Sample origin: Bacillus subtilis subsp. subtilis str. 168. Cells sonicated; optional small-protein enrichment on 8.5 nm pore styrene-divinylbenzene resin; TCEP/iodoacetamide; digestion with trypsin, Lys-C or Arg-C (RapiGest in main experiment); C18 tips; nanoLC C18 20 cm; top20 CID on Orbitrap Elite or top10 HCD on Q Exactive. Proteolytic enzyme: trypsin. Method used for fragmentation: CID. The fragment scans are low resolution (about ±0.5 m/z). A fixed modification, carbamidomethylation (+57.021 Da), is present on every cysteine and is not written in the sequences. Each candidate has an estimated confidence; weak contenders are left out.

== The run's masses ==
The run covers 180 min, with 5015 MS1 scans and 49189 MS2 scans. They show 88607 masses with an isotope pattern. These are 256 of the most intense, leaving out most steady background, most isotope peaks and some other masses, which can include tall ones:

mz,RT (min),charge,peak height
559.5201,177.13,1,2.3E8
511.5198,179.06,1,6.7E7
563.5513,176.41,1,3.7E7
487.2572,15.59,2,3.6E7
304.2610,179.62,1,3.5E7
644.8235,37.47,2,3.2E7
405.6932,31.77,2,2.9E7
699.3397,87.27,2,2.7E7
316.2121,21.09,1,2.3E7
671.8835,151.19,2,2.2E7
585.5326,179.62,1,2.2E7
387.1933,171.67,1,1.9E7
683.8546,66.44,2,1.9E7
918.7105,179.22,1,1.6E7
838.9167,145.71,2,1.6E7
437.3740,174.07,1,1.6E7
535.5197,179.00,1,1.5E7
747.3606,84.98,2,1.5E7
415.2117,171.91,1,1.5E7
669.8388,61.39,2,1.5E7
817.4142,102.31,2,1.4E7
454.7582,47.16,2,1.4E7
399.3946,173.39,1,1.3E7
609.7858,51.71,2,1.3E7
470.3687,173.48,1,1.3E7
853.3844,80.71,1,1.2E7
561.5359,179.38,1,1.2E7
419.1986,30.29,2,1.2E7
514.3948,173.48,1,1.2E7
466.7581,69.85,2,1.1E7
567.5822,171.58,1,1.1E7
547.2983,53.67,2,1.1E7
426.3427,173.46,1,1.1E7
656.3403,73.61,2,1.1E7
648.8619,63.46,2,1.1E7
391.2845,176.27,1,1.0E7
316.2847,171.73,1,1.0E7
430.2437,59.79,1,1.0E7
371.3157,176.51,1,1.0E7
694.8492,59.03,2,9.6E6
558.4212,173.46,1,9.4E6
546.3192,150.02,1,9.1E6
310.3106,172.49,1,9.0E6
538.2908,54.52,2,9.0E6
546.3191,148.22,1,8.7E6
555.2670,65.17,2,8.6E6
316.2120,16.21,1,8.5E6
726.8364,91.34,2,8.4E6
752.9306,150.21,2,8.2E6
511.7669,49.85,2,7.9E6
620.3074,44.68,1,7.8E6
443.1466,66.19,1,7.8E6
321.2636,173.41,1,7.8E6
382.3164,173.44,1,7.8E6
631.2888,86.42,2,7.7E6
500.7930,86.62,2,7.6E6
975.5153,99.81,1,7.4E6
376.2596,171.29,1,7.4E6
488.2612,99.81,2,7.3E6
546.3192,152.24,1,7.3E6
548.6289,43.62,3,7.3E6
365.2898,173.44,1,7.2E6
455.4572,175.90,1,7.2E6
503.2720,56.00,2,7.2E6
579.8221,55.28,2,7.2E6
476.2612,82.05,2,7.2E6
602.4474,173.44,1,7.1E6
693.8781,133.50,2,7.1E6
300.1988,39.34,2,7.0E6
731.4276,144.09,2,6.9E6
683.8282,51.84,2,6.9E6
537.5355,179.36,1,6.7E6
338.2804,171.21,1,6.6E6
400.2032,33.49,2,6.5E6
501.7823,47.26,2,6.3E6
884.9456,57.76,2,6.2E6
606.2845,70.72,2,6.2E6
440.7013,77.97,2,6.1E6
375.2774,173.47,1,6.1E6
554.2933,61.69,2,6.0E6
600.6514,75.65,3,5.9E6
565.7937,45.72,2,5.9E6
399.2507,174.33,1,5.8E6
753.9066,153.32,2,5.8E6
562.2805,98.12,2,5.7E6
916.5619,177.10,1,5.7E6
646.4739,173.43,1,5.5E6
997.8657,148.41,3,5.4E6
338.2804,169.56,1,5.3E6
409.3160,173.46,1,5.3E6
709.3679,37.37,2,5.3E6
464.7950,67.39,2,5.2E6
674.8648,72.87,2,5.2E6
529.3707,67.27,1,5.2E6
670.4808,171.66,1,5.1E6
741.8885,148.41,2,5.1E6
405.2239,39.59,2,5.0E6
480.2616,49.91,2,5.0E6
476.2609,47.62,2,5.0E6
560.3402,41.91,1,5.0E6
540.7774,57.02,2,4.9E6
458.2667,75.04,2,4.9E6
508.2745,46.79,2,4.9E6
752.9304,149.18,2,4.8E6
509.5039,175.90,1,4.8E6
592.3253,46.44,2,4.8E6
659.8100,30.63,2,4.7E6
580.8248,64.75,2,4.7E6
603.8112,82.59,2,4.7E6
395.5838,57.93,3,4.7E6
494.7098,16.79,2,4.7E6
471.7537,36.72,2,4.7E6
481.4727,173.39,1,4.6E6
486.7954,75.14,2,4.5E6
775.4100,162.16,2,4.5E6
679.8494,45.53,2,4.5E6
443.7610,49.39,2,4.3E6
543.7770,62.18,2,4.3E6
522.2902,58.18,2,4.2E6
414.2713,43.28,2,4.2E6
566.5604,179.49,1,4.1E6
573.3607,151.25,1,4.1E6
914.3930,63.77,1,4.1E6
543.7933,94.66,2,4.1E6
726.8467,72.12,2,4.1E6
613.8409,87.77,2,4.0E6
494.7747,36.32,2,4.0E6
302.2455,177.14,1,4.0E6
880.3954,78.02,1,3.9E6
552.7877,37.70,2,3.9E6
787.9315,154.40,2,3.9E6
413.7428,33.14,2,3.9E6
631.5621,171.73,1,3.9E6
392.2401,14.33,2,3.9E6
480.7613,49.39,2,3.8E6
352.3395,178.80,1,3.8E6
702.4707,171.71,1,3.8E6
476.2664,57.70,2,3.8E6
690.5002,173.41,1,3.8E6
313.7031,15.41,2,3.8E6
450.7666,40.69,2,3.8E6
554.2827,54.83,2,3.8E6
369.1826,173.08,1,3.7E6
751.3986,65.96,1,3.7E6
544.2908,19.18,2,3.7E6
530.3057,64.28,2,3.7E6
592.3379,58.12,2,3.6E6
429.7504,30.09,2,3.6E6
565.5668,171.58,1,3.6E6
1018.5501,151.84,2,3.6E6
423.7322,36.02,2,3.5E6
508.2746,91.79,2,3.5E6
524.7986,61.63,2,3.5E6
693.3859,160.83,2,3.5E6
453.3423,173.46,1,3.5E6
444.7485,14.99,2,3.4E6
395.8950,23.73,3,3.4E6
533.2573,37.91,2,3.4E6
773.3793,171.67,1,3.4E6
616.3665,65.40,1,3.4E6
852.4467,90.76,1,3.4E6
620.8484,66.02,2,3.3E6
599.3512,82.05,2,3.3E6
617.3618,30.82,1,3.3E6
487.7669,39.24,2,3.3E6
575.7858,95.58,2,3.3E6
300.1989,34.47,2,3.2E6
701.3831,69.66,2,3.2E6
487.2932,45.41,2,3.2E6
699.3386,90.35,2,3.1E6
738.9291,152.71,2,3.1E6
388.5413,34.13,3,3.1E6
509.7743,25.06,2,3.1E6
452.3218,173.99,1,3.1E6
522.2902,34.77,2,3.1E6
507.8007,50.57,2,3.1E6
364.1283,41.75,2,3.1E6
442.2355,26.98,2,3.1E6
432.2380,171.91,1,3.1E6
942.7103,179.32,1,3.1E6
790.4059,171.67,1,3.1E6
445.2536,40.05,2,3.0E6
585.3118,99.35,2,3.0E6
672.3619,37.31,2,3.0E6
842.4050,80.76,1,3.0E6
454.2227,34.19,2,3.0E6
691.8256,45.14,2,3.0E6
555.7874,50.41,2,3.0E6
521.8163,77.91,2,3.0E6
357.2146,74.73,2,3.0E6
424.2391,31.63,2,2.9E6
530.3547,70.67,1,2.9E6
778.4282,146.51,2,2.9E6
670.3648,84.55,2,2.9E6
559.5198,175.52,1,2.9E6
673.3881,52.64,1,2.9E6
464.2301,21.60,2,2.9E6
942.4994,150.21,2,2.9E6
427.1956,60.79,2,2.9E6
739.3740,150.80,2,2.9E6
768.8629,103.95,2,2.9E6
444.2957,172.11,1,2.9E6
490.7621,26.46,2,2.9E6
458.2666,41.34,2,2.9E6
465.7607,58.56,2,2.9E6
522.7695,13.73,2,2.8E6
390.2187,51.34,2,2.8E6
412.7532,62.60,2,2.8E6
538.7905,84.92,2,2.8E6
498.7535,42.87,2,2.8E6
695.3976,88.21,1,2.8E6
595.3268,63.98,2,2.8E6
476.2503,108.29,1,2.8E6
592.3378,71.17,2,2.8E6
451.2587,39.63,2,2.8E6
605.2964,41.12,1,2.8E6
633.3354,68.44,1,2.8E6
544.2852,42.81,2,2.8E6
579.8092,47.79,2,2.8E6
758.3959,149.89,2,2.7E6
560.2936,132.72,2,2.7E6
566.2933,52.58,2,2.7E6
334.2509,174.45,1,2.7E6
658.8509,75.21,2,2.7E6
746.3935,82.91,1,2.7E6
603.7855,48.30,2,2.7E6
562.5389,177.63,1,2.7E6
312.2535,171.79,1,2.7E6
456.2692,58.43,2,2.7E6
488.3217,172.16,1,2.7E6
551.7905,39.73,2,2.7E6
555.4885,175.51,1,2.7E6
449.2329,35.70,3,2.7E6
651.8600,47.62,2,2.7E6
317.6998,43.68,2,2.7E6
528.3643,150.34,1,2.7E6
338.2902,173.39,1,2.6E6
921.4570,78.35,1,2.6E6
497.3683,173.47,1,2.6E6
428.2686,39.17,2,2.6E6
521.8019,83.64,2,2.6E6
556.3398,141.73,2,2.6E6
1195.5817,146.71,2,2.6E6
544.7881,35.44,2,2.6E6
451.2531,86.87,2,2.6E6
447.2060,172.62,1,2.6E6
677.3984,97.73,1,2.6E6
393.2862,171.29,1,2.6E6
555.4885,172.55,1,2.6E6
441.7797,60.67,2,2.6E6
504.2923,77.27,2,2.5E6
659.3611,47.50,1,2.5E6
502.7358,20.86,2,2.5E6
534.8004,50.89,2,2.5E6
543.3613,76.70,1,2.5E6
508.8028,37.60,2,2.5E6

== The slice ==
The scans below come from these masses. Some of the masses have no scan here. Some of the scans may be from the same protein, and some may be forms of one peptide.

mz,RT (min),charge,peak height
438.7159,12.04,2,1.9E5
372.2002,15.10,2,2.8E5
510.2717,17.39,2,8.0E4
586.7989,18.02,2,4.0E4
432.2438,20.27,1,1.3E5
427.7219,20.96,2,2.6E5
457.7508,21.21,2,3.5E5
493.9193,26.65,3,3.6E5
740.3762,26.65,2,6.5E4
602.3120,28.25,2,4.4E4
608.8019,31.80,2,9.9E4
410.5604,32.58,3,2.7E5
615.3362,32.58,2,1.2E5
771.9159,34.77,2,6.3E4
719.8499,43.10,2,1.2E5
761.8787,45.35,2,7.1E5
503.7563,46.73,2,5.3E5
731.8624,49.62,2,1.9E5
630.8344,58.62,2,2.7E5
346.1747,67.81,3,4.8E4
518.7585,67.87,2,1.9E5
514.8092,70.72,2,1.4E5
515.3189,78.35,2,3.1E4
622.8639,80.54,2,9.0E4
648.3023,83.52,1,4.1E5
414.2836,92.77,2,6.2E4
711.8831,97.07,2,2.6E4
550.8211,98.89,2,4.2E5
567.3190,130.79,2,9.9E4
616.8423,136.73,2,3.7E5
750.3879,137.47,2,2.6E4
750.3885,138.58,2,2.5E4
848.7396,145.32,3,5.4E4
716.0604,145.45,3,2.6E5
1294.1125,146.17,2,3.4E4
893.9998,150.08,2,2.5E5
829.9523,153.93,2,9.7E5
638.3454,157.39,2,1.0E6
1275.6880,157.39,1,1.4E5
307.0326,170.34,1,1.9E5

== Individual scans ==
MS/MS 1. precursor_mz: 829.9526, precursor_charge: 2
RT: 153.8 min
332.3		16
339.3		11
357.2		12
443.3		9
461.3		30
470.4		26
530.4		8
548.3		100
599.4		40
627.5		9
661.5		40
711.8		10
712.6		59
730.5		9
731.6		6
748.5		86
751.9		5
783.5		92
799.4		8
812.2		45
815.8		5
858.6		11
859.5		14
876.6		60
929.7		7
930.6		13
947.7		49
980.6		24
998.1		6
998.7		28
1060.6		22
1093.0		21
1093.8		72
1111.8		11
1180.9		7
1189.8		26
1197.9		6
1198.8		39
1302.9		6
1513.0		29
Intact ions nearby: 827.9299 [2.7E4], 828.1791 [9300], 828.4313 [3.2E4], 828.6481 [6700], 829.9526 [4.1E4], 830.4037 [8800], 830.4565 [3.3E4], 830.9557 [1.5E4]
Marked peaks: y3 = 332.3, y4 = 461.3, y5 = 548.3, y6 = 661.5, y7 = 748.5, y8 = 876.6, y9 = 947.7, y10 = 1060.6, y11 = 1189.8, y12 = 1302.9, y14(2+) = 751.9, b3 = 357.2, b4 = 470.4, b5 = 599.4, b6 = 712.6, b7 = 783.5, b9 = 998.7, b10 = 1111.8, b11 = 1198.8, b14 = 1513.0, y4-H2O = 443.3, y5-H2O = 530.4, y7-H2O = 730.5, y8-H2O = 858.6, y8-NH3 = 859.5, y9-H2O = 929.7, y9-NH3 = 930.6, b3-H2O = 339.3, b9-H2O = 980.6, b10-H2O = 1093.8, b11-H2O = 1180.9
Peptide: [Carbamyl]-LSLIELAQSISENAK
Assignment confidence: good, 90%
Also possible: none
Protein: Dihydrolipoyllysine-residue acetyltransferase component of acetoin cleaving system (acoC, O31550)

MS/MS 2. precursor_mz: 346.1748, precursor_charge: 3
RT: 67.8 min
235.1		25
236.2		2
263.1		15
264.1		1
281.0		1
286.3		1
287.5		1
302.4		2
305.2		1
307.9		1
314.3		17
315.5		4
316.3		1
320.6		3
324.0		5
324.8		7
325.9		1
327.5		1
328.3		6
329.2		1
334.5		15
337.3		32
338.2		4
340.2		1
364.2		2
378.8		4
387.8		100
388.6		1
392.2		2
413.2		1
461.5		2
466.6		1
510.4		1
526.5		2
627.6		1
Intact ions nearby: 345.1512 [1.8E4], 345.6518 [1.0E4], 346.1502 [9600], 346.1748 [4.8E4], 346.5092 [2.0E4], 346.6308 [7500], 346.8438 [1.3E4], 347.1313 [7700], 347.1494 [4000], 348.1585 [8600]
Marked peaks: y4 = 526.5, y5(2+) = 314.3, y6(2+) = 387.8, b2 = 263.1, y6-H2O(2+) = 378.8, a2 = 235.1
Peptide: DFFTLHEK
Assignment confidence: firm, 99%
Also possible: none
Protein: General stress protein 20U (dps, P80879)

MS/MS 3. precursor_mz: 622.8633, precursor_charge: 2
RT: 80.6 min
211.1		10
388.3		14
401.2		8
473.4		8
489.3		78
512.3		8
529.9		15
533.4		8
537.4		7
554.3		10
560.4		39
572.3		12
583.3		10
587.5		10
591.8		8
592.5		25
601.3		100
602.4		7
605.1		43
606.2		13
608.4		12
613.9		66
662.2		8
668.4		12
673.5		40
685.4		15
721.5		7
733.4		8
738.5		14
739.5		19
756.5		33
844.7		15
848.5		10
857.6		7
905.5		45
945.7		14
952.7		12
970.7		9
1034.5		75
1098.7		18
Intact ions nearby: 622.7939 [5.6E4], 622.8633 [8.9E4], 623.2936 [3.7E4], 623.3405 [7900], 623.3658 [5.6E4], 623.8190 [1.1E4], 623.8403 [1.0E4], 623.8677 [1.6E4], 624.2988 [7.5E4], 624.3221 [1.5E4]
Marked peaks: y3 = 388.3, y4 = 489.3, y5 = 560.4, y6 = 673.5, y7 = 844.7, y8 = 945.7, y8(2+) = 473.4, y9(2+) = 529.9, y10(2+) = 587.5, b4 = 401.2, b5 = 572.3, b6 = 685.4, b7 = 756.5, b8 = 857.6, b9 = 970.7, b10 = 1098.7, b5-H2O = 554.3, b6-NH3 = 668.4, b7-H2O = 738.5, b7-NH3 = 739.5, prec-H2O(2+) = 613.9
Peptide: ADITK[Carbamyl]LATLQK
Assignment confidence: good, 90%
Also possible: none
Protein: Dihydrolipoyllysine-residue acetyltransferase component of acetoin cleaving system (acoC, O31550)

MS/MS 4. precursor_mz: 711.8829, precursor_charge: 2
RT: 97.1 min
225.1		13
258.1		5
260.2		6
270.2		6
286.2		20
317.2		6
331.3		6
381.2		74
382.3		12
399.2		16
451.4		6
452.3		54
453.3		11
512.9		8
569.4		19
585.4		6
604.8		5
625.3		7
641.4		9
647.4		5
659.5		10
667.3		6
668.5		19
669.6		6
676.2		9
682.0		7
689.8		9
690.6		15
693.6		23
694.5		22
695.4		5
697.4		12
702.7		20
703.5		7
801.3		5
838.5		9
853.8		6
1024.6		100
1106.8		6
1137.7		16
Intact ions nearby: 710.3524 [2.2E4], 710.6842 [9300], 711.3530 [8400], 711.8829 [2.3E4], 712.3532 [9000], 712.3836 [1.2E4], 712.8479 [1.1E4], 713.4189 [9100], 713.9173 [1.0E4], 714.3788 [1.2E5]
Marked peaks: nothing assigned
Peptide: no reliable match

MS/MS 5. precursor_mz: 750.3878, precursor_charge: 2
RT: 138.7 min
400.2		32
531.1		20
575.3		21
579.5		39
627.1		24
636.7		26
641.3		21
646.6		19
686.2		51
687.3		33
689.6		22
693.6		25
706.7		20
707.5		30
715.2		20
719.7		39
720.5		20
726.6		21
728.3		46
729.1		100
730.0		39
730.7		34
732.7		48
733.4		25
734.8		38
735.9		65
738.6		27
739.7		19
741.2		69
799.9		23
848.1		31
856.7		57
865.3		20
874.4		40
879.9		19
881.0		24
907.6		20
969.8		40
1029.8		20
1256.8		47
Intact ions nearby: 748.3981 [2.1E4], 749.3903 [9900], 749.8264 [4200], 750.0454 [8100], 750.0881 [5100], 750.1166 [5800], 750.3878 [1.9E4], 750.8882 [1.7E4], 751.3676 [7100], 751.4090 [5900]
Marked peaks: y5 = 641.3, y7 = 856.7, y8 = 969.8, y10(2+) = 579.5, y12(2+) = 693.6, b4 = 400.2, b11 = 1256.8, y6-NH3 = 738.6, prec-H2O(2+) = 741.2
Peptide: [Carbamyl]-AIDGMITNFHLPK
Assignment confidence: fair, 65%
Also possible: none
Protein: S-adenosylmethionine:tRNA ribosyltransferase-isomerase (queA, O32054), if the peptide is right

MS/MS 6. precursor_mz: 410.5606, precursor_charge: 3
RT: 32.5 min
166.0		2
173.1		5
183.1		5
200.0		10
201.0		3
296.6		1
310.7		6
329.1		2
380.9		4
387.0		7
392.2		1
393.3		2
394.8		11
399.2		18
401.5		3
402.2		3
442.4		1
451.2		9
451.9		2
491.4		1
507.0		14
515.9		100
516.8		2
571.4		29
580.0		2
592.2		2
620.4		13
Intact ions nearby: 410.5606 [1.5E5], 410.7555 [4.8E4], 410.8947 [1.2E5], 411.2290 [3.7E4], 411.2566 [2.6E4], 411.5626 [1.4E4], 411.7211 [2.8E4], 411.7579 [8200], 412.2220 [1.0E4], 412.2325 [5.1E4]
Marked peaks: y5 = 592.2, y7(2+) = 394.8, y8(2+) = 451.2, y9(2+) = 515.9, y10(2+) = 580.0, b2 = 200.0, b3 = 329.1, b8(2+) = 399.2, y9-H2O(2+) = 507.0, b2-NH3 = 183.1, b6-H2O = 620.4, b6-H2O(2+) = 310.7
Peptide: AQEIPVTGMRK
Assignment confidence: firm, 99%
Also possible: none
Protein: Dihydrolipoyllysine-residue acetyltransferase component of acetoin cleaving system (acoC, O31550)

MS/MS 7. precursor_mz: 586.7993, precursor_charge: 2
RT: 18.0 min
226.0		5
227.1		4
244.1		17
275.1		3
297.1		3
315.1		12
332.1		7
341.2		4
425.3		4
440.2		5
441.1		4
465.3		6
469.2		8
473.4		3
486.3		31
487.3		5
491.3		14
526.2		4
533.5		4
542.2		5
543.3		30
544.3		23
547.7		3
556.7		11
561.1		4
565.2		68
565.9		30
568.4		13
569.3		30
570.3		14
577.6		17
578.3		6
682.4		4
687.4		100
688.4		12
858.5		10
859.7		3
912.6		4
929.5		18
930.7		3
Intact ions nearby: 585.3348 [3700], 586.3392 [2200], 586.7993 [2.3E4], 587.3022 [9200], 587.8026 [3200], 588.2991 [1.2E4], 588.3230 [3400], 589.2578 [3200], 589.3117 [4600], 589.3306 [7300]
Marked peaks: y2 = 275.1, y4 = 491.3, y6 = 687.4, y7 = 858.5, y8 = 929.5, y8(2+) = 465.3, b2 = 244.1, b3 = 315.1, b4 = 486.3, b6 = 682.4, y8-NH3 = 912.6, b2-H2O = 226.0, b3-H2O = 297.1, b4-NH3 = 469.2, b5-H2O = 565.2, prec-H2O(2+) = 577.6, b4 isotope = 487.3, y6 isotope = 688.4, y7 isotope = 859.7, y8 isotope = 930.7
Peptide: DQAK[Carbamyl]PVSEQK
Assignment confidence: good, 90%
Also possible: none
Protein: Dihydrolipoyllysine-residue acetyltransferase component of acetoin cleaving system (acoC, O31550)

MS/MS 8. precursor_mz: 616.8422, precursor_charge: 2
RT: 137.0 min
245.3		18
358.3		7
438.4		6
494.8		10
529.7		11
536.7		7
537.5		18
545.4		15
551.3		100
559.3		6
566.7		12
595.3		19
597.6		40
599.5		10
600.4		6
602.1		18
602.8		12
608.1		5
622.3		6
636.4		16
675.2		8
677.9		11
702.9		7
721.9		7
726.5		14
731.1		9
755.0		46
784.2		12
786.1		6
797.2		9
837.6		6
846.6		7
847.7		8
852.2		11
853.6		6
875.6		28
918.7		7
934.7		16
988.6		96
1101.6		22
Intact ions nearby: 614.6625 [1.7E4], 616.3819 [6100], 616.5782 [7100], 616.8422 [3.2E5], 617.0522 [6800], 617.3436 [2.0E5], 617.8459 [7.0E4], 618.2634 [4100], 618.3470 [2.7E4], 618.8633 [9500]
Marked peaks: y2 = 245.3, y3 = 358.3, y6 = 597.6, y7 = 726.5, b5 = 636.4, b8 = 875.6, b9 = 988.6, b10 = 1101.6, y8-H2O = 837.6, prec-H2O(2+) = 608.1
Peptide: TYLEEPAALIL
Assignment confidence: firm, 99%
Also possible: none
Protein: Dihydrolipoyllysine-residue acetyltransferase component of acetoin cleaving system (acoC, O31550)

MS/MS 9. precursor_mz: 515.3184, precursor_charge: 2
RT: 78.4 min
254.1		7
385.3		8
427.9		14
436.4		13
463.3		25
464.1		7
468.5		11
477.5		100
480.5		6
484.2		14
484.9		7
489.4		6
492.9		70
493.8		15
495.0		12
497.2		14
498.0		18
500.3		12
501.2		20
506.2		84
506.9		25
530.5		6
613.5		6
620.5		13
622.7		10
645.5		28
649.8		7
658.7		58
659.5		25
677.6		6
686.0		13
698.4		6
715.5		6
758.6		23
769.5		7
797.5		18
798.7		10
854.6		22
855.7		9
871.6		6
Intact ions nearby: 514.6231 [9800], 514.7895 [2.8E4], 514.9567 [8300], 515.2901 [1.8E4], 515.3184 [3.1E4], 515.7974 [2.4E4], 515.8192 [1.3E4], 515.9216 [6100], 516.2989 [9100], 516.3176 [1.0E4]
Marked peaks: y4 = 530.5, y5 = 645.5, y6 = 758.6, y7 = 871.6, y7(2+) = 436.4, b4 = 385.3, b5 = 500.3, b6 = 613.5, y7-NH3 = 854.6, b3-H2O = 254.1, prec-H2O(2+) = 506.2, y7-NH3 isotope = 855.7
Peptide: GTLIDIK[Carbamyl]VK
Assignment confidence: fair, 70%
Also possible: GTLIDIKVK[Carbamyl] - speculative, 20%
Protein: Dihydrolipoyllysine-residue acetyltransferase component of acetoin cleaving system (acoC, O31550)

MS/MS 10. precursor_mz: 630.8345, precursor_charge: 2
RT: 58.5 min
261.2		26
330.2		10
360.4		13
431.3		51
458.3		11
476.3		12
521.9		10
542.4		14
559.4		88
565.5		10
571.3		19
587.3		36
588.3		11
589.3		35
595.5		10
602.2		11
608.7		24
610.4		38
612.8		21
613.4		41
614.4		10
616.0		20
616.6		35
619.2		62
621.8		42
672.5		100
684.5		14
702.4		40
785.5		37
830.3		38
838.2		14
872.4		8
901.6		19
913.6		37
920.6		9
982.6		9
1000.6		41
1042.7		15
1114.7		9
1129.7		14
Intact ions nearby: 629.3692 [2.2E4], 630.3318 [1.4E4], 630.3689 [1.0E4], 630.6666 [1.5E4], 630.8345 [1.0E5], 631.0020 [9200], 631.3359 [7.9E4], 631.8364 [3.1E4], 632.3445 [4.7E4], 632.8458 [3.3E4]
Marked peaks: y2 = 261.2, y3 = 360.4, y4 = 431.3, y5 = 559.4, y6 = 672.5, y7 = 785.5, y8 = 913.6, y9 = 1042.7, y9(2+) = 521.9, y10 = 1129.7, y10(2+) = 565.5, b4 = 476.3, b5 = 589.3, b6 = 702.4, b8 = 901.6, b9 = 1000.6, b10 = 1114.7, y5-NH3 = 542.4, b3-H2O = 330.2, b4-H2O = 458.3, b5-H2O = 571.3, b6-H2O = 684.5, b9-H2O = 982.6, prec-H2O(2+) = 621.8
Peptide: MSEQLIQAVNK
Assignment confidence: firm, 99%
Also possible: none
Protein: General stress protein 20U (dps, P80879)

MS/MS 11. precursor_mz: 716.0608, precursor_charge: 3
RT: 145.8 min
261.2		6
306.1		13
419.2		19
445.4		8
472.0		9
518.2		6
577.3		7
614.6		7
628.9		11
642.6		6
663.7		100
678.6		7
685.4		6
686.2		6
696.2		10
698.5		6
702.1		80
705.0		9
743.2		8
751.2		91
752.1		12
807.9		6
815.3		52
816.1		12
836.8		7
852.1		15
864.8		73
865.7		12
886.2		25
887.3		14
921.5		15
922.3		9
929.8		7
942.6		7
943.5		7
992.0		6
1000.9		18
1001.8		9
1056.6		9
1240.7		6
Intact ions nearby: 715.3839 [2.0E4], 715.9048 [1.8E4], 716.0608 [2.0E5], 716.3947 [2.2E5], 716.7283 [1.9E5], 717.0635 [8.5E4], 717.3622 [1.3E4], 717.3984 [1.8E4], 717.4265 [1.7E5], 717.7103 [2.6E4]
Marked peaks: y2 = 261.2, y4 = 445.4, y8 = 942.6, y8(2+) = 472.0, y11(2+) = 628.9, y12(2+) = 702.1, y13(2+) = 751.2, y14(2+) = 815.3, y15(2+) = 864.8, y16(2+) = 921.5, y16(3+) = 614.6, y17(3+) = 663.7, b2 = 306.1, b3 = 419.2, b4 = 518.2, b17(2+) = 1000.9
Peptide: [Carbamyl]-DFIVKPFQADRVLEAINK
Assignment confidence: good, 85%
Also possible: none
Protein: Chemotaxis protein CheY (cheY, P24072)

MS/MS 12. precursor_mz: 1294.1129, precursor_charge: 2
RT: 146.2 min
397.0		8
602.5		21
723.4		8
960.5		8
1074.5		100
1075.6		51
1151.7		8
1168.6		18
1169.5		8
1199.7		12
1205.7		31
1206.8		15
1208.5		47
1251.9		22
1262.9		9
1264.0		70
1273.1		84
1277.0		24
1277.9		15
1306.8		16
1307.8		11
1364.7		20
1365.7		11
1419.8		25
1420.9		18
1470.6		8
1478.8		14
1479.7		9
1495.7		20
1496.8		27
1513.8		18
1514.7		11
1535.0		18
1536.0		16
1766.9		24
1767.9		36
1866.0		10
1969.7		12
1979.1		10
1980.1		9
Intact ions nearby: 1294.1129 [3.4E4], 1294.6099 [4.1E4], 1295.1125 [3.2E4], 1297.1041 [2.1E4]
Marked peaks: y6 = 602.5, y10 = 1074.5, y11 = 1205.7, y12 = 1306.8, y13 = 1419.8, y14 = 1535.0, y16 = 1766.9, y17 = 1866.0, y18 = 1979.1, y22(2+) = 1208.5, b10 = 1168.6, b13 = 1513.8, y9-NH3 = 960.5, b10-NH3 = 1151.7, b12-H2O = 1364.7, b13-H2O = 1495.7, y10 isotope = 1075.6, b10 isotope = 1169.5, y11 isotope = 1206.8, y12 isotope = 1307.8, b12-H2O isotope = 1365.7, y13 isotope = 1420.9, b13 isotope = 1514.7, y14 isotope = 1536.0, y18 isotope = 1980.1
Peptide: [Carbamyl]-EHSPDLVTMDITMPEMDGITALK
Assignment confidence: fair, 75%
Also possible: none
Protein: Chemotaxis protein CheY (cheY, P24072), if the peptide is right

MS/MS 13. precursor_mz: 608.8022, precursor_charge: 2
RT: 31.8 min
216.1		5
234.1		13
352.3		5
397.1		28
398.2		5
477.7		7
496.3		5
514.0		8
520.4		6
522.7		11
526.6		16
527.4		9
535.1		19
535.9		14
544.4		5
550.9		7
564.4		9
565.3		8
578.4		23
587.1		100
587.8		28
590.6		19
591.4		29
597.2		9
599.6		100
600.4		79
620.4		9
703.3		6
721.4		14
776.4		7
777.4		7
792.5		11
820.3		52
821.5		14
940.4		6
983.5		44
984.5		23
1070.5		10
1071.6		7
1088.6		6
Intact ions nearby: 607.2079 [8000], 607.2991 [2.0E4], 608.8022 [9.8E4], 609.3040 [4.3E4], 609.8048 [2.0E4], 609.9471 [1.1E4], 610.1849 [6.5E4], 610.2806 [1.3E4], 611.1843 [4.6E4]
Marked peaks: y2 = 234.1, y3 = 397.1, y4 = 496.3, y5 = 597.2, y8(2+) = 522.7, b4 = 620.4, b5 = 721.4, b6 = 820.3, b7 = 983.5, b8 = 1070.5, y2-H2O = 216.1, y8-H2O(2+) = 514.0, b5-H2O = 703.3, a6 = 792.5, prec-H2O(2+) = 599.6, y3 isotope = 398.2, b6 isotope = 821.5, b7 isotope = 984.5, b8 isotope = 1071.6
Peptide: [Carbamyl]-ERYQTVYSK
Assignment confidence: tentative, 45%
Also possible: none
Protein: S-adenosylmethionine:tRNA ribosyltransferase-isomerase (queA, O32054), if the peptide is right

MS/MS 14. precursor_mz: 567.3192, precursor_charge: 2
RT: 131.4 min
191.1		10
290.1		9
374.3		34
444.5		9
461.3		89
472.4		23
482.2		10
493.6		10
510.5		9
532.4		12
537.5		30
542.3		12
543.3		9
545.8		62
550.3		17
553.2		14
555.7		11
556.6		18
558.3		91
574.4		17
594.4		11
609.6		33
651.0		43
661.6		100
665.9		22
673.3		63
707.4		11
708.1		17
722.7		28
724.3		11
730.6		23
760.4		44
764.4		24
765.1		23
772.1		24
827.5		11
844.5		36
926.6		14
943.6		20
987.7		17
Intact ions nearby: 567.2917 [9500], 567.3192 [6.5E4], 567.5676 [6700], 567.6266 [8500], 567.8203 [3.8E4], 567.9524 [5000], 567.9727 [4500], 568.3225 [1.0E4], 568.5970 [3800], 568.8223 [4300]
Marked peaks: y3 = 374.3, y5 = 574.4, y7 = 730.6, y8 = 844.5, y9 = 943.6, y9(2+) = 472.4, b1 = 191.1, b2 = 290.1, b7 = 760.4, b9 = 987.7, y8-NH3 = 827.5, b5-H2O = 542.3, a5 = 532.4, b4 or y4 = 461.3, y6 or b6 = 673.3, prec-H2O(2+) = 558.3
Peptide: [Carbamyl]-FVNGVLSNIK
Assignment confidence: fair, 75%
Also possible: none
Protein: Transcription antitermination protein NusB (nusB, P54520), if the peptide is right

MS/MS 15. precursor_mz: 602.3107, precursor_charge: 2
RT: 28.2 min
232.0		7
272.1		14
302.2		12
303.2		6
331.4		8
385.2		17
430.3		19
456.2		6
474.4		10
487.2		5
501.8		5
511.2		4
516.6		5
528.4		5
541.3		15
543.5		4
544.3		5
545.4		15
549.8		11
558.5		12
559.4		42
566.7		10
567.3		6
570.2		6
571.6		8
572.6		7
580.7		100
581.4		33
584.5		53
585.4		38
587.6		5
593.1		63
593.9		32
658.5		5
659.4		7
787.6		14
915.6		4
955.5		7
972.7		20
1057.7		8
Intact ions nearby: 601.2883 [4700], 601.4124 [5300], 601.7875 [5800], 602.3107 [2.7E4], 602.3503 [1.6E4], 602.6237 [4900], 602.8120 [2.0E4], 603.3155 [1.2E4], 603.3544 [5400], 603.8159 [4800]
Marked peaks: y4 = 474.4, y5 = 545.4, y6 = 658.5, y7 = 787.6, y8 = 915.6, y9 = 972.7, b6 = 659.4, b10 = 1057.7, b3-NH3 = 272.1, prec-H2O(2+) = 593.1
Peptide: ACGQEIAK[Carbamyl]GVK
Assignment confidence: good, 85%
Also possible: none
Protein: DUF4352 domain-containing protein (yxkC, A0AAT9J480)

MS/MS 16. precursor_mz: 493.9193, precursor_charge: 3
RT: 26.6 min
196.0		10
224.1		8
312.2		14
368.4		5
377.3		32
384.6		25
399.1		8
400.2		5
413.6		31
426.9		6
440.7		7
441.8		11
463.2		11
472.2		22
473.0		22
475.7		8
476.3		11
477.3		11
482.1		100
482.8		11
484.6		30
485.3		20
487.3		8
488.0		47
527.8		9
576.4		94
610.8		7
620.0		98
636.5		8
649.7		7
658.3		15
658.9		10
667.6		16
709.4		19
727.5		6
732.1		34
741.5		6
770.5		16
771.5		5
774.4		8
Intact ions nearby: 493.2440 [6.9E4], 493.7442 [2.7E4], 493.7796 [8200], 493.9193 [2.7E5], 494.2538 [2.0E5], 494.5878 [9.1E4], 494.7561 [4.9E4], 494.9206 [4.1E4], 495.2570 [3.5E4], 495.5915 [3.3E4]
Marked peaks: y6(2+) = 377.3, y7(2+) = 441.8, y8(2+) = 477.3, y9(2+) = 527.8, y10(2+) = 576.4, y10(3+) = 384.6, y11(2+) = 620.0, y11(3+) = 413.6, b7 = 727.5, y6-H2O(2+) = 368.4, y11-H2O(2+) = 610.8, b2-H2O = 224.1, b3-NH3 = 312.2, b7-H2O = 709.4, b12-H2O(2+) = 658.3, b12(2+) or y12-H2O(2+) = 667.6, prec-H2O(3+) = 488.0
Peptide: QLSPTAEERYGTK
Assignment confidence: firm, 99%
Also possible: none
Protein: Dihydrolipoyllysine-residue acetyltransferase component of acetoin cleaving system (acoC, O31550)

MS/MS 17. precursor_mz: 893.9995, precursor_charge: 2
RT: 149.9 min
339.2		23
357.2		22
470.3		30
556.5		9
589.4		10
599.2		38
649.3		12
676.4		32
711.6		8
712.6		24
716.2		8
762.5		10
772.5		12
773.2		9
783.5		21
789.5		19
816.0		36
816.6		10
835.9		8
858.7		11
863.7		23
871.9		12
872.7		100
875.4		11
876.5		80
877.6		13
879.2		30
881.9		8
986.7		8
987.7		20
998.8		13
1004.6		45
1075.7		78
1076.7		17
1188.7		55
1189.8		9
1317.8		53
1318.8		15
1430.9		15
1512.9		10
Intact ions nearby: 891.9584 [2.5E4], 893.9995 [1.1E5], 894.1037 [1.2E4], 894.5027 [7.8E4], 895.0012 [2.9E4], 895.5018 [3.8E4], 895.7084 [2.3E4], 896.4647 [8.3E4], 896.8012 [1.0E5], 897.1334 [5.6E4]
Against scan 1, this peptide measures about 128.09 Da heavier. The peaks in common include scan 1's b3, b4, b5, b6, b7 and b14. Shifted by that mass: scan 1's y4 to 589.4 (y5 here), y5 to 676.4 (y6 here), y6 to 789.5 (y7 here), y7 to 876.5 (y8 here), y8 to 1004.6 (y9 here).
Marked peaks: y5 = 589.4, y6 = 676.4, y7 = 789.5, y8 = 876.5, y9 = 1004.6, y10 = 1075.7, y11 = 1188.7, y12 = 1317.8, y13 = 1430.9, y13(2+) = 716.2, y15(2+) = 816.0, b3 = 357.2, b4 = 470.3, b5 = 599.2, b6 = 712.6, b7 = 783.5, b14 = 1512.9, y9-H2O = 986.7, y9-NH3 = 987.7, b3-H2O = 339.2, y7-NH3 or y14(2+) = 772.5, y8 isotope = 877.6, y10 isotope = 1076.7, y11 isotope = 1189.8, y12 isotope = 1318.8
Peptide: [Carbamyl]-LSLIELAQSISENAKK
Assignment confidence: good, 90%
Also possible: none
Protein: Dihydrolipoyllysine-residue acetyltransferase component of acetoin cleaving system (acoC, O31550)

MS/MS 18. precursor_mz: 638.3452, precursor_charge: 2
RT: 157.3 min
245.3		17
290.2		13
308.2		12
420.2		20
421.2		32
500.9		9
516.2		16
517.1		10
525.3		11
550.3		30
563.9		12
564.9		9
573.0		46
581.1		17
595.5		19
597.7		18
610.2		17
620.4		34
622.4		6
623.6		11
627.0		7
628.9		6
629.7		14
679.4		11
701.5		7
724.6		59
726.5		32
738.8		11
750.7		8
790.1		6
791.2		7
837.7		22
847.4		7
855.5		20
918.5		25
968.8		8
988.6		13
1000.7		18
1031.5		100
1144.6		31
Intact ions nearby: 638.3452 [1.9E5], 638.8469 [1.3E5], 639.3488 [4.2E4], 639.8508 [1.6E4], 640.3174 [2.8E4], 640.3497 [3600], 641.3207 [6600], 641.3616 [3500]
Relative to scan 8, the neutral mass is about 43.01 Da heavier. Recurring here: scan 8's y2 and y7. Moved by the same mass: that scan's b5 to 679.4, b8 to 918.5, b9 to 1031.5, b10 to 1144.6.
Marked peaks: y2 = 245.3, y7 = 726.5, y8 = 855.5, y9 = 968.8, b2 = 308.2, b3 = 421.2, b4 = 550.3, b5 = 679.4, b7 = 847.4, b8 = 918.5, b9 = 1031.5, b10 = 1144.6, b2-H2O = 290.2
Peptide: [Carbamyl]-TYLEEPAALIL
Assignment confidence: good, 90%
Also possible: none
Protein: Dihydrolipoyllysine-residue acetyltransferase component of acetoin cleaving system (acoC, O31550)

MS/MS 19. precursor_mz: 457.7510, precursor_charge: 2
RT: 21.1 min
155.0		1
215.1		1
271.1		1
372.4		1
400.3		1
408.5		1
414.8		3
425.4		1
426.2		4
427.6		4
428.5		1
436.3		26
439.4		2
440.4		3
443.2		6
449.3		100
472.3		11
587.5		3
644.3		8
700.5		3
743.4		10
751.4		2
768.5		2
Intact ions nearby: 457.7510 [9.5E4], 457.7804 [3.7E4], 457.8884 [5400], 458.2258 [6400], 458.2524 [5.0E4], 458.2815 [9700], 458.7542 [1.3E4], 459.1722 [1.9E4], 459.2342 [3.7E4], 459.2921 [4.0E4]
Marked peaks: y4 = 472.3, y5 = 587.5, y6 = 644.3, y7 = 743.4, b4 = 443.2, b4-NH3 = 426.2
Peptide: [Carbamyl]-KVGDPVEK
Assignment confidence: fair, 80%
Also possible: K[Carbamyl]VGDPVEK - speculative, 5%
Protein: Dihydrolipoyllysine-residue acetyltransferase component of acetoin cleaving system (acoC, O31550)

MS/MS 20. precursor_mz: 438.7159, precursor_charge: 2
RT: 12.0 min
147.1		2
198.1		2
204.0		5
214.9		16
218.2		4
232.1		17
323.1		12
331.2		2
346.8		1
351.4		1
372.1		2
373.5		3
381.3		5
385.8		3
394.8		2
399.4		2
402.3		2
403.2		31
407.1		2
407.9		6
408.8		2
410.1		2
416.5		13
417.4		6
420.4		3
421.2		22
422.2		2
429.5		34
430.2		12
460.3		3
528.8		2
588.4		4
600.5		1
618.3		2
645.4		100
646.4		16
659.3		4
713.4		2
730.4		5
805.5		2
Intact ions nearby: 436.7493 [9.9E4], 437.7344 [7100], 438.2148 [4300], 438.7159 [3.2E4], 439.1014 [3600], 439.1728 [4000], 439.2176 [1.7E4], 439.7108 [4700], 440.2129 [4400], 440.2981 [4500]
Relative to scan 15, the neutral mass is about 327.19 Da lighter. The peaks in common include scan 15's b6. Shifted by that mass: scan 15's b10 to 730.4 (b7 here), y4 to 147.1 (y1 here), y5 to 218.2 (y2 here), y6 to 331.2 (y3 here), y7 to 460.3 (y4 here).
Marked peaks: y1 = 147.1, y2 = 218.2, y3 = 331.2, y4 = 460.3, y5 = 588.4, y6 = 645.4, y6(2+) = 323.1, y7 = 805.5, y7(2+) = 403.2, b2 = 232.1, b6 = 659.3, b7 = 730.4, a2 = 204.0, prec-H2O(2+) = 429.5, y6 isotope = 646.4
Peptide: ACGQEIAK
Assignment confidence: firm, 99%
Also possible: none
Protein: DUF4352 domain-containing protein (yxkC, A0AAT9J480)

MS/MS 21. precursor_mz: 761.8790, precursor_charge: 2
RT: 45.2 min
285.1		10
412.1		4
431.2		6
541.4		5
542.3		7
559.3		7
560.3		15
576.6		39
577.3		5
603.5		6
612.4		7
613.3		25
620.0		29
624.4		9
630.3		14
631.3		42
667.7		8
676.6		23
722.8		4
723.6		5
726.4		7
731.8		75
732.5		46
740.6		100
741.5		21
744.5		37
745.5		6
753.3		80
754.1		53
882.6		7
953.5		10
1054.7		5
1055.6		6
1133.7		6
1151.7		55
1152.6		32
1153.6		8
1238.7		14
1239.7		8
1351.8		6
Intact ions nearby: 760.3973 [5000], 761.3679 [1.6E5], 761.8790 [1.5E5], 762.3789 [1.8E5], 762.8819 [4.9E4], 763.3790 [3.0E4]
Marked peaks: y5 = 624.4, y8 = 953.5, y9 = 1054.7, y10 = 1151.7, y10(2+) = 576.6, y11 = 1238.7, y11(2+) = 620.0, y12 = 1351.8, y12(2+) = 676.6, b2 = 285.1, b9 = 1055.6, y10-H2O = 1133.7, a5 = 542.3, a6 = 613.3, y10 isotope = 1152.6, y11 isotope = 1239.7
Peptide: [Carbamyl]-QLSPTAEERYGTK
Assignment confidence: good, 85%
Also possible: none
Protein: Dihydrolipoyllysine-residue acetyltransferase component of acetoin cleaving system (acoC, O31550)

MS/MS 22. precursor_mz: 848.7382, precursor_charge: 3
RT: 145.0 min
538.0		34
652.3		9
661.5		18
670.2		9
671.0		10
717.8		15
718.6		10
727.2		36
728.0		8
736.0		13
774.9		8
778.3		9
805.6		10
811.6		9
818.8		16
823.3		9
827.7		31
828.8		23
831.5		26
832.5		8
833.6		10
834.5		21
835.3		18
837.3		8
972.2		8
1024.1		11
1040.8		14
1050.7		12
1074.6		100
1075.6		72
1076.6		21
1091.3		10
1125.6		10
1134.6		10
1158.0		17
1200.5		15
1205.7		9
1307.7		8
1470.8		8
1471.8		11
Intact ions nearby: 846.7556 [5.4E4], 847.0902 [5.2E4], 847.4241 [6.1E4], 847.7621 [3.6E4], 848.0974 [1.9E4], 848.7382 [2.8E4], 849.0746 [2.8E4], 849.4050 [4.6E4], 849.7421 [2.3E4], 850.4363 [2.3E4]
Marked peaks: y10 = 1074.6, y10(2+) = 538.0, y11 = 1205.7, y15(2+) = 833.6, b7 = 778.3, b10 = 1125.6, b12(2+) = 670.2, b13 = 1470.8, b13(2+) = 736.0, b17(2+) = 972.2, y8-NH3 = 831.5, b13-H2O(2+) = 727.2, b12-H2O(2+) or b6-H2O = 661.5, y8-NH3 isotope = 832.5, y10 isotope = 1075.6
Peptide: EHSPDLVTMDITMPEMDGITALK
Assignment confidence: good, 90%
Also possible: none
Protein: Chemotaxis protein CheY (cheY, P24072)

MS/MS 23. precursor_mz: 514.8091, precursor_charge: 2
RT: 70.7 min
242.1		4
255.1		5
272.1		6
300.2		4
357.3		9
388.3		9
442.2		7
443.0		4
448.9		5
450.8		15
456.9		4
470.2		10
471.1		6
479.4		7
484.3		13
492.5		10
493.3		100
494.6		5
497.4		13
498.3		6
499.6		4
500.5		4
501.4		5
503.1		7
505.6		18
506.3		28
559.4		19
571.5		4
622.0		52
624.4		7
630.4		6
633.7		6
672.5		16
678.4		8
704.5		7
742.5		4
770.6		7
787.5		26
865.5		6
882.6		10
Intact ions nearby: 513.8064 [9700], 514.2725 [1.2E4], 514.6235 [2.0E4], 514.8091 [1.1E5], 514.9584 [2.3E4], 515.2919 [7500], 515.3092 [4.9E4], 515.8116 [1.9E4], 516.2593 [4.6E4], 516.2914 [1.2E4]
Marked peaks: y3 = 388.3, y4 = 559.4, y5 = 672.5, y6 = 787.5, y7(2+) = 450.8, y8(2+) = 479.4, b3 = 242.1, b4 = 357.3, b5 = 470.2, b8 = 882.6, b6-NH3 = 624.4, b8-NH3 = 865.5, prec-H2O(2+) = 505.6
Peptide: AGLDLK[Carbamyl]QLK
Assignment confidence: good, 90%
Also possible: none
Protein: Dihydrolipoyllysine-residue acetyltransferase component of acetoin cleaving system (acoC, O31550)

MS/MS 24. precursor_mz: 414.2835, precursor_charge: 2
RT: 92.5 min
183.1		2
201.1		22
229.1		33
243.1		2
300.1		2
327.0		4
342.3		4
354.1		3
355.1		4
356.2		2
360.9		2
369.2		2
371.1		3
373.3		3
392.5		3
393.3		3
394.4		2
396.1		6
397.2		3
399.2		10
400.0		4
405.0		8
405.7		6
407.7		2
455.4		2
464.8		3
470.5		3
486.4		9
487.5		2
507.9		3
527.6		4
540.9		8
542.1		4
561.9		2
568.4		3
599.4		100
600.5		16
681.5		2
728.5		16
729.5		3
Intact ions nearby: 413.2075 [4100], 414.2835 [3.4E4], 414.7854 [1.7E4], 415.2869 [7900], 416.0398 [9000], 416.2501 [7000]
Marked peaks: y3 = 373.3, y4 = 486.4, y5 = 599.4, y6 = 728.5, b2 = 229.1, b3 = 342.3, b5 = 568.4, b6 = 681.5, a2 = 201.1, prec-H2O(2+) = 405.0, y4 isotope = 487.5, y5 isotope = 600.5, y6 isotope = 729.5
Peptide: VELLLLK
Assignment confidence: firm, 99%
Also possible: none
Protein: S-adenosylmethionine:tRNA ribosyltransferase-isomerase (queA, O32054)

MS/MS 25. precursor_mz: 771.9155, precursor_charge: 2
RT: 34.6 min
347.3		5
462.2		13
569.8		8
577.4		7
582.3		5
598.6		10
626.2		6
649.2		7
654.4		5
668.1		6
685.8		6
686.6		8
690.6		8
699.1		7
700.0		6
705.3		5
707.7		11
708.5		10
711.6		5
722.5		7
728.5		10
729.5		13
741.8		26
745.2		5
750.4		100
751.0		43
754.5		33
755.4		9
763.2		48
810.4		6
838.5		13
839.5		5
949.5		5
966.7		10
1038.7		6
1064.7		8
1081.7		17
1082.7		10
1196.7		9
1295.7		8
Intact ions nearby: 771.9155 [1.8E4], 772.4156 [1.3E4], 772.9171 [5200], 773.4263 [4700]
Marked peaks: y3 = 347.3, y4 = 462.2, y5 = 577.4, y6 = 705.3, b9 = 838.5, b10 = 966.7, b11 = 1081.7, b12 = 1196.7, b13 = 1295.7, b14(2+) = 699.1, b10-NH3 = 949.5, b11-NH3 = 1064.7, prec-H2O(2+) = 763.2, b9 isotope = 839.5, b11 isotope = 1082.7
Peptide: [Carbamyl]-GTGPGGRIVKDDVTK
Assignment confidence: tentative, 60%
Also possible: none
Protein: Dihydrolipoyllysine-residue acetyltransferase component of acetoin cleaving system (acoC, O31550), if the peptide is right

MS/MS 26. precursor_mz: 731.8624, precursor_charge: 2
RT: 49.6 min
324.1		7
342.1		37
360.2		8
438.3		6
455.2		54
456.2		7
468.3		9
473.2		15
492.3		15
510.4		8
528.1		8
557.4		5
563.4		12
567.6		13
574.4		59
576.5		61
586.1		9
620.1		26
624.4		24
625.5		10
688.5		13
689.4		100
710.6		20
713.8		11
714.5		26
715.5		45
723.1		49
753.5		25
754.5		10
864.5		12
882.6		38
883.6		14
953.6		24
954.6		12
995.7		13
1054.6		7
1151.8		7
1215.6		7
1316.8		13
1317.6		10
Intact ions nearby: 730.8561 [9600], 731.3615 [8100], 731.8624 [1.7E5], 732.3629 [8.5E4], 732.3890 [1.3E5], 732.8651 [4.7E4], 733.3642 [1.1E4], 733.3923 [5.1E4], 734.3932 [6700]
Relative to scan 16, the neutral mass is about 17.03 Da lighter. Shared peaks include scan 16's y9(2+), y10(2+) and y11(2+). Shifted by that mass: scan 16's b7 to 710.6.
Marked peaks: y4 = 468.3, y5 = 624.4, y6 = 753.5, y7 = 882.6, y8 = 953.6, y9 = 1054.6, y9(2+) = 528.1, y10 = 1151.8, y10(2+) = 576.5, y11(2+) = 620.1, b5 = 510.4, b7 = 710.6, b9 = 995.7, b11 = 1215.6, b12 = 1316.8, y7-H2O = 864.5, y10-H2O(2+) = 567.6, b5-H2O = 492.3, b6-H2O = 563.4, prec-H2O(2+) = 723.1, y5 isotope = 625.5, y6 isotope = 754.5, y7 isotope = 883.6, y8 isotope = 954.6, b12 isotope = 1317.6
Peptide: [Gln->pyro-Glu]-QLSPTAEERYGTK
Assignment confidence: firm, 99%
Also possible: none
Protein: Dihydrolipoyllysine-residue acetyltransferase component of acetoin cleaving system (acoC, O31550)

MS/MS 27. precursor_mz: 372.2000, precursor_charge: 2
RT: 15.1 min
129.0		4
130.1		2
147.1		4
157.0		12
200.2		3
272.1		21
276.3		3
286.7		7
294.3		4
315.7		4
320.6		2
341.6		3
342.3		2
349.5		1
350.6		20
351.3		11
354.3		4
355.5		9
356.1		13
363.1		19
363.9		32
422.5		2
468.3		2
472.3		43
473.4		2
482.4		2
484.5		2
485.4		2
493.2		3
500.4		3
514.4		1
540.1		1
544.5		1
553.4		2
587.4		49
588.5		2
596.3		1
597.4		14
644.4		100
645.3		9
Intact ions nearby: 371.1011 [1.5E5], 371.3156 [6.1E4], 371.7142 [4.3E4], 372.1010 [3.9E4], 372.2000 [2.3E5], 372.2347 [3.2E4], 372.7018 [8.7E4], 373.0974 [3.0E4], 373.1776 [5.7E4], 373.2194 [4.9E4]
Marked peaks: y1 = 147.1, y2 = 276.3, y4 = 472.3, y5 = 587.4, y5(2+) = 294.3, y6 = 644.4, b2 = 157.0, b3 = 272.1, b5 = 468.3, b6 = 597.4, b4-H2O = 351.3, prec-H2O(2+) = 363.1, y4 isotope = 473.4, y5 isotope = 588.5, y6 isotope = 645.3
Peptide: VGDPVEK
Assignment confidence: firm, 99%
Also possible: none
Protein: Dihydrolipoyllysine-residue acetyltransferase component of acetoin cleaving system (acoC, O31550)

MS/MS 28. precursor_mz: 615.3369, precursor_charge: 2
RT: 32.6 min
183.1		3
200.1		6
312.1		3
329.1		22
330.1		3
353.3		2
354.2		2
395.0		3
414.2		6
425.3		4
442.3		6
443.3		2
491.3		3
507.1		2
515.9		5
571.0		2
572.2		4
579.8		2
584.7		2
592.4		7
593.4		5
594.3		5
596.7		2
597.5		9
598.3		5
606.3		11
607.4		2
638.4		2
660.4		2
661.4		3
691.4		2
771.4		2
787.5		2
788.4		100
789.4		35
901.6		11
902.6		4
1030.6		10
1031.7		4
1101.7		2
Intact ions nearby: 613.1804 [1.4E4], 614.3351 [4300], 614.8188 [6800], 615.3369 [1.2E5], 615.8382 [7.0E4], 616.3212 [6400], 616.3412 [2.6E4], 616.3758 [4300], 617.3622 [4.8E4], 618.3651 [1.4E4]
The same neutral mass as scan 6, at another charge and at about the same time. The peaks in common include scan 6's b2, b3, y5, y9(2+) and y10(2+).
Marked peaks: y4 = 491.3, y5 = 592.4, y7 = 788.4, y8 = 901.6, y9 = 1030.6, y9(2+) = 515.9, y10(2+) = 579.8, b2 = 200.1, b3 = 329.1, b4 = 442.3, b6 = 638.4, y7-NH3 = 771.4, y10-H2O(2+) = 571.0, b2-NH3 = 183.1, b3-NH3 = 312.1, b4-NH3 = 425.3, a4 = 414.2, prec-H2O(2+) = 606.3, b4 isotope = 443.3, y7 isotope = 789.4, y8 isotope = 902.6, y9 isotope = 1031.7
Peptide: AQEIPVTGMRK
Assignment confidence: firm, 99%
Also possible: none
Protein: Dihydrolipoyllysine-residue acetyltransferase component of acetoin cleaving system (acoC, O31550)

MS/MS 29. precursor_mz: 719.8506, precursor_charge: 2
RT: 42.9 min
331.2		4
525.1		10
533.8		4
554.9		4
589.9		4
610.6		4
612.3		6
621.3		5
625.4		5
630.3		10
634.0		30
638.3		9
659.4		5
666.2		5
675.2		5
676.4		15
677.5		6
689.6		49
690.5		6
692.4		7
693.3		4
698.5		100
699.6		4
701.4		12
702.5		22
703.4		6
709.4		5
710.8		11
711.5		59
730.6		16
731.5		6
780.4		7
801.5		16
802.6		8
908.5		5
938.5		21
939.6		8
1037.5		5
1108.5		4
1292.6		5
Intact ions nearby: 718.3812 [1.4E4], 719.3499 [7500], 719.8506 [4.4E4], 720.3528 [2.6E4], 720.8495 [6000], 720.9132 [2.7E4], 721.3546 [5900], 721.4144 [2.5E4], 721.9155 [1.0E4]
Marked peaks: y3 = 331.2, y6 = 659.4, y7 = 730.6, y8 = 801.5, y9 = 938.5, y10(2+) = 533.8, y12(2+) = 634.0, b5 = 638.3, b6 = 709.4, b7 = 780.4, b8 = 908.5, b9 = 1037.5, b10 = 1108.5, b10(2+) = 554.9, b12 = 1292.6, y10-H2O(2+) = 525.1, b5-NH3 = 621.3, b6-NH3 = 692.4, prec-H2O(2+) = 710.8, b6-NH3 isotope = 693.3, y7 isotope = 731.5, y8 isotope = 802.6, y9 isotope = 939.6
Peptide: [Carbamyl]-EAEQHAAQEALAK
Assignment confidence: good, 85%
Also possible: none
Protein: Ribonuclease 3 (rnc, P51833)

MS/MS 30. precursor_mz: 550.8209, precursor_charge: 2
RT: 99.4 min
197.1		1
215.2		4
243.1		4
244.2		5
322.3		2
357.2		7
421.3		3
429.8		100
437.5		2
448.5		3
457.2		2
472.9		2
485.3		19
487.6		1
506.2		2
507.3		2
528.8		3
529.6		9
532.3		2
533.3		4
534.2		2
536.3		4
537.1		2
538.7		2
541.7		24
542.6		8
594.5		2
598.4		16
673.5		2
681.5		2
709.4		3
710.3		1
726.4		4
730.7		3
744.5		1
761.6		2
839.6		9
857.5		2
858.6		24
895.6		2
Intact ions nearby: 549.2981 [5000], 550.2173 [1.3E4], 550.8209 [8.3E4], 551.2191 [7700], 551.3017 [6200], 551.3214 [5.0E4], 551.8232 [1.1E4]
Marked peaks: y2 = 244.2, y3 = 357.2, y4 = 485.3, y5 = 598.4, y6 = 761.6, y7 = 858.6, y7(2+) = 429.8, b2 = 243.1, b7 = 857.5, b6-H2O = 726.4, b7-H2O = 839.6, a2 = 215.2, prec-H2O(2+) = 541.7
Peptide: ELPYLQLPK
Assignment confidence: good, 90%
Also possible: none
Protein: Phosphoenolpyruvate-protein phosphotransferase (ptsI, P08838)

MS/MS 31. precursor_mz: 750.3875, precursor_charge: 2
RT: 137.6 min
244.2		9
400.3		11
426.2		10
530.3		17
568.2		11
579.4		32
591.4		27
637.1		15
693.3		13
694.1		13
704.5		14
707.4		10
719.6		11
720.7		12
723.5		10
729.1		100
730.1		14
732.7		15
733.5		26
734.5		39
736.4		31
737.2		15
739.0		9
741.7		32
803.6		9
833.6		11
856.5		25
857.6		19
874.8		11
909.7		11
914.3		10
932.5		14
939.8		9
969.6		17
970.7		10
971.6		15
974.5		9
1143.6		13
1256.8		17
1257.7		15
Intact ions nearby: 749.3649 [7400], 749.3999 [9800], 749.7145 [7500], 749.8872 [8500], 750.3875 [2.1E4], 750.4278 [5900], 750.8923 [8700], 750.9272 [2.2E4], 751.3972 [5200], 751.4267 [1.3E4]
Marked peaks: y2 = 244.2, y7 = 856.5, y8 = 969.6, y10(2+) = 579.4, y11(2+) = 637.1, b4 = 400.3, b10 = 1143.6, b11 = 1256.8, prec-H2O(2+) = 741.7, y8 isotope = 970.7, b11 isotope = 1257.7
Peptide: [Carbamyl]-AIDGMITNFHLPK
Assignment confidence: good, 85%
Also possible: none
Protein: S-adenosylmethionine:tRNA ribosyltransferase-isomerase (queA, O32054)

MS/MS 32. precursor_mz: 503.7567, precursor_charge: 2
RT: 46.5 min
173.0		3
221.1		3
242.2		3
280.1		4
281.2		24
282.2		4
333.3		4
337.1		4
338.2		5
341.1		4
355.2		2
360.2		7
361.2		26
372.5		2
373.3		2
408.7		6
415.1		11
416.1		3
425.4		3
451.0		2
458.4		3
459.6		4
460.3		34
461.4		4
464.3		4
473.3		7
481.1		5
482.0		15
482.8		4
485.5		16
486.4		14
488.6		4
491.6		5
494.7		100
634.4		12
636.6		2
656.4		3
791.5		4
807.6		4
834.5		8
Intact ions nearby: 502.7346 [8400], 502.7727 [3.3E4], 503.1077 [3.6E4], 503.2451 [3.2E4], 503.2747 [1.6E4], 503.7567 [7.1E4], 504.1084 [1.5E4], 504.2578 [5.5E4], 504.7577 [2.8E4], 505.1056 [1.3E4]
Marked peaks: nothing assigned
Peptide: not identified

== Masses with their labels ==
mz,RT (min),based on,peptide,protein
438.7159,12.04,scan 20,ACGQEIAK,yxkC
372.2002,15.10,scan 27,VGDPVEK,acoC
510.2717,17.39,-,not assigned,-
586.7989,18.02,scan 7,DQAK[Carbamyl]PVSEQK,acoC
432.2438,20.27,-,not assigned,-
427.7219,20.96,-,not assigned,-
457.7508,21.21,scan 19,[Carbamyl]-KVGDPVEK (site uncertain),acoC
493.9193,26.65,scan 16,QLSPTAEERYGTK,acoC
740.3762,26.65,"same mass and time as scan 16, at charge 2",QLSPTAEERYGTK,acoC
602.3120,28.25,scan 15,ACGQEIAK[Carbamyl]GVK,yxkC
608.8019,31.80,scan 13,[Carbamyl]-ERYQTVYSK (only a guess),"queA, if the peptide is right"
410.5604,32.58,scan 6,AQEIPVTGMRK,acoC
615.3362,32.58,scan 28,AQEIPVTGMRK,acoC
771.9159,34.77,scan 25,[Carbamyl]-GTGPGGRIVKDDVTK (uncertain),"acoC, if the peptide is right"
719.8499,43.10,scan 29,[Carbamyl]-EAEQHAAQEALAK,rnc
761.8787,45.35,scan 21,[Carbamyl]-QLSPTAEERYGTK,acoC
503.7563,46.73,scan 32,not assigned,-
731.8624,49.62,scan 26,[Gln->pyro-Glu]-QLSPTAEERYGTK,acoC
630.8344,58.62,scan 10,MSEQLIQAVNK,dps
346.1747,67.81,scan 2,DFFTLHEK,dps
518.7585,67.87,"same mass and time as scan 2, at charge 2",DFFTLHEK,dps
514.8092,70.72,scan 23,AGLDLK[Carbamyl]QLK,acoC
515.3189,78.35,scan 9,GTLIDIK[Carbamyl]VK (site uncertain),acoC
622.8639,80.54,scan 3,ADITK[Carbamyl]LATLQK,acoC
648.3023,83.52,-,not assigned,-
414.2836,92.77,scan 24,VELLLLK,queA
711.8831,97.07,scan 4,not assigned,-
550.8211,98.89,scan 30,ELPYLQLPK,ptsI
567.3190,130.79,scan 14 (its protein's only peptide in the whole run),[Carbamyl]-FVNGVLSNIK (uncertain),"nusB, if the peptide is right (rests on one peptide)"
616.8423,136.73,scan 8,TYLEEPAALIL,acoC
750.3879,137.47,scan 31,[Carbamyl]-AIDGMITNFHLPK,queA
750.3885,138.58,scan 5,[Carbamyl]-AIDGMITNFHLPK (uncertain),"queA, if the peptide is right"
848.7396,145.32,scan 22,EHSPDLVTMDITMPEMDGITALK,cheY
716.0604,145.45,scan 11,[Carbamyl]-DFIVKPFQADRVLEAINK,cheY
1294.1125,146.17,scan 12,[Carbamyl]-EHSPDLVTMDITMPEMDGITALK (uncertain),"cheY, if the peptide is right"
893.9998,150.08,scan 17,[Carbamyl]-LSLIELAQSISENAKK,acoC
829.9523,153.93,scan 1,[Carbamyl]-LSLIELAQSISENAK,acoC
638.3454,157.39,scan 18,[Carbamyl]-TYLEEPAALIL,acoC
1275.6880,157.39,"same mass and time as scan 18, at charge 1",[Carbamyl]-TYLEEPAALIL,acoC
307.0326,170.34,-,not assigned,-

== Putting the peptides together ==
- Scans 1, 3, 6, 7, 8, 9, 16, 17, 18, 19, 21, 23, 26, 27 and 28: 11 peptides of Dihydrolipoyllysine-residue acetyltransferase component of acetoin cleaving system (acoC, O31550). These scans cover residues 25-32, 54-62, 130-138, 161-181, 203-226, 285-300 and 388-398 of its 398 residues. Scan 25 may belong here too.
- Scans 2 and 10: 2 peptides of General stress protein 20U (dps, P80879). These scans cover residues 1-11 and 34-41 of its 145 residues.
- Scans 11 and 22: 2 peptides of Chemotaxis protein CheY (cheY, P24072). These scans cover residues 45-67 and 100-117 of its 120 residues. Scan 12 may belong here too.
- Scans 15 and 20: 2 peptides of DUF4352 domain-containing protein (yxkC, A0AAT9J480). These scans cover residues 10-20 of its 213 residues.
- Scans 24 and 31: 2 peptides of S-adenosylmethionine:tRNA ribosyltransferase-isomerase (queA, O32054). These scans cover residues 79-85 and 290-302 of its 342 residues. Scans 5 and 13 may belong here too.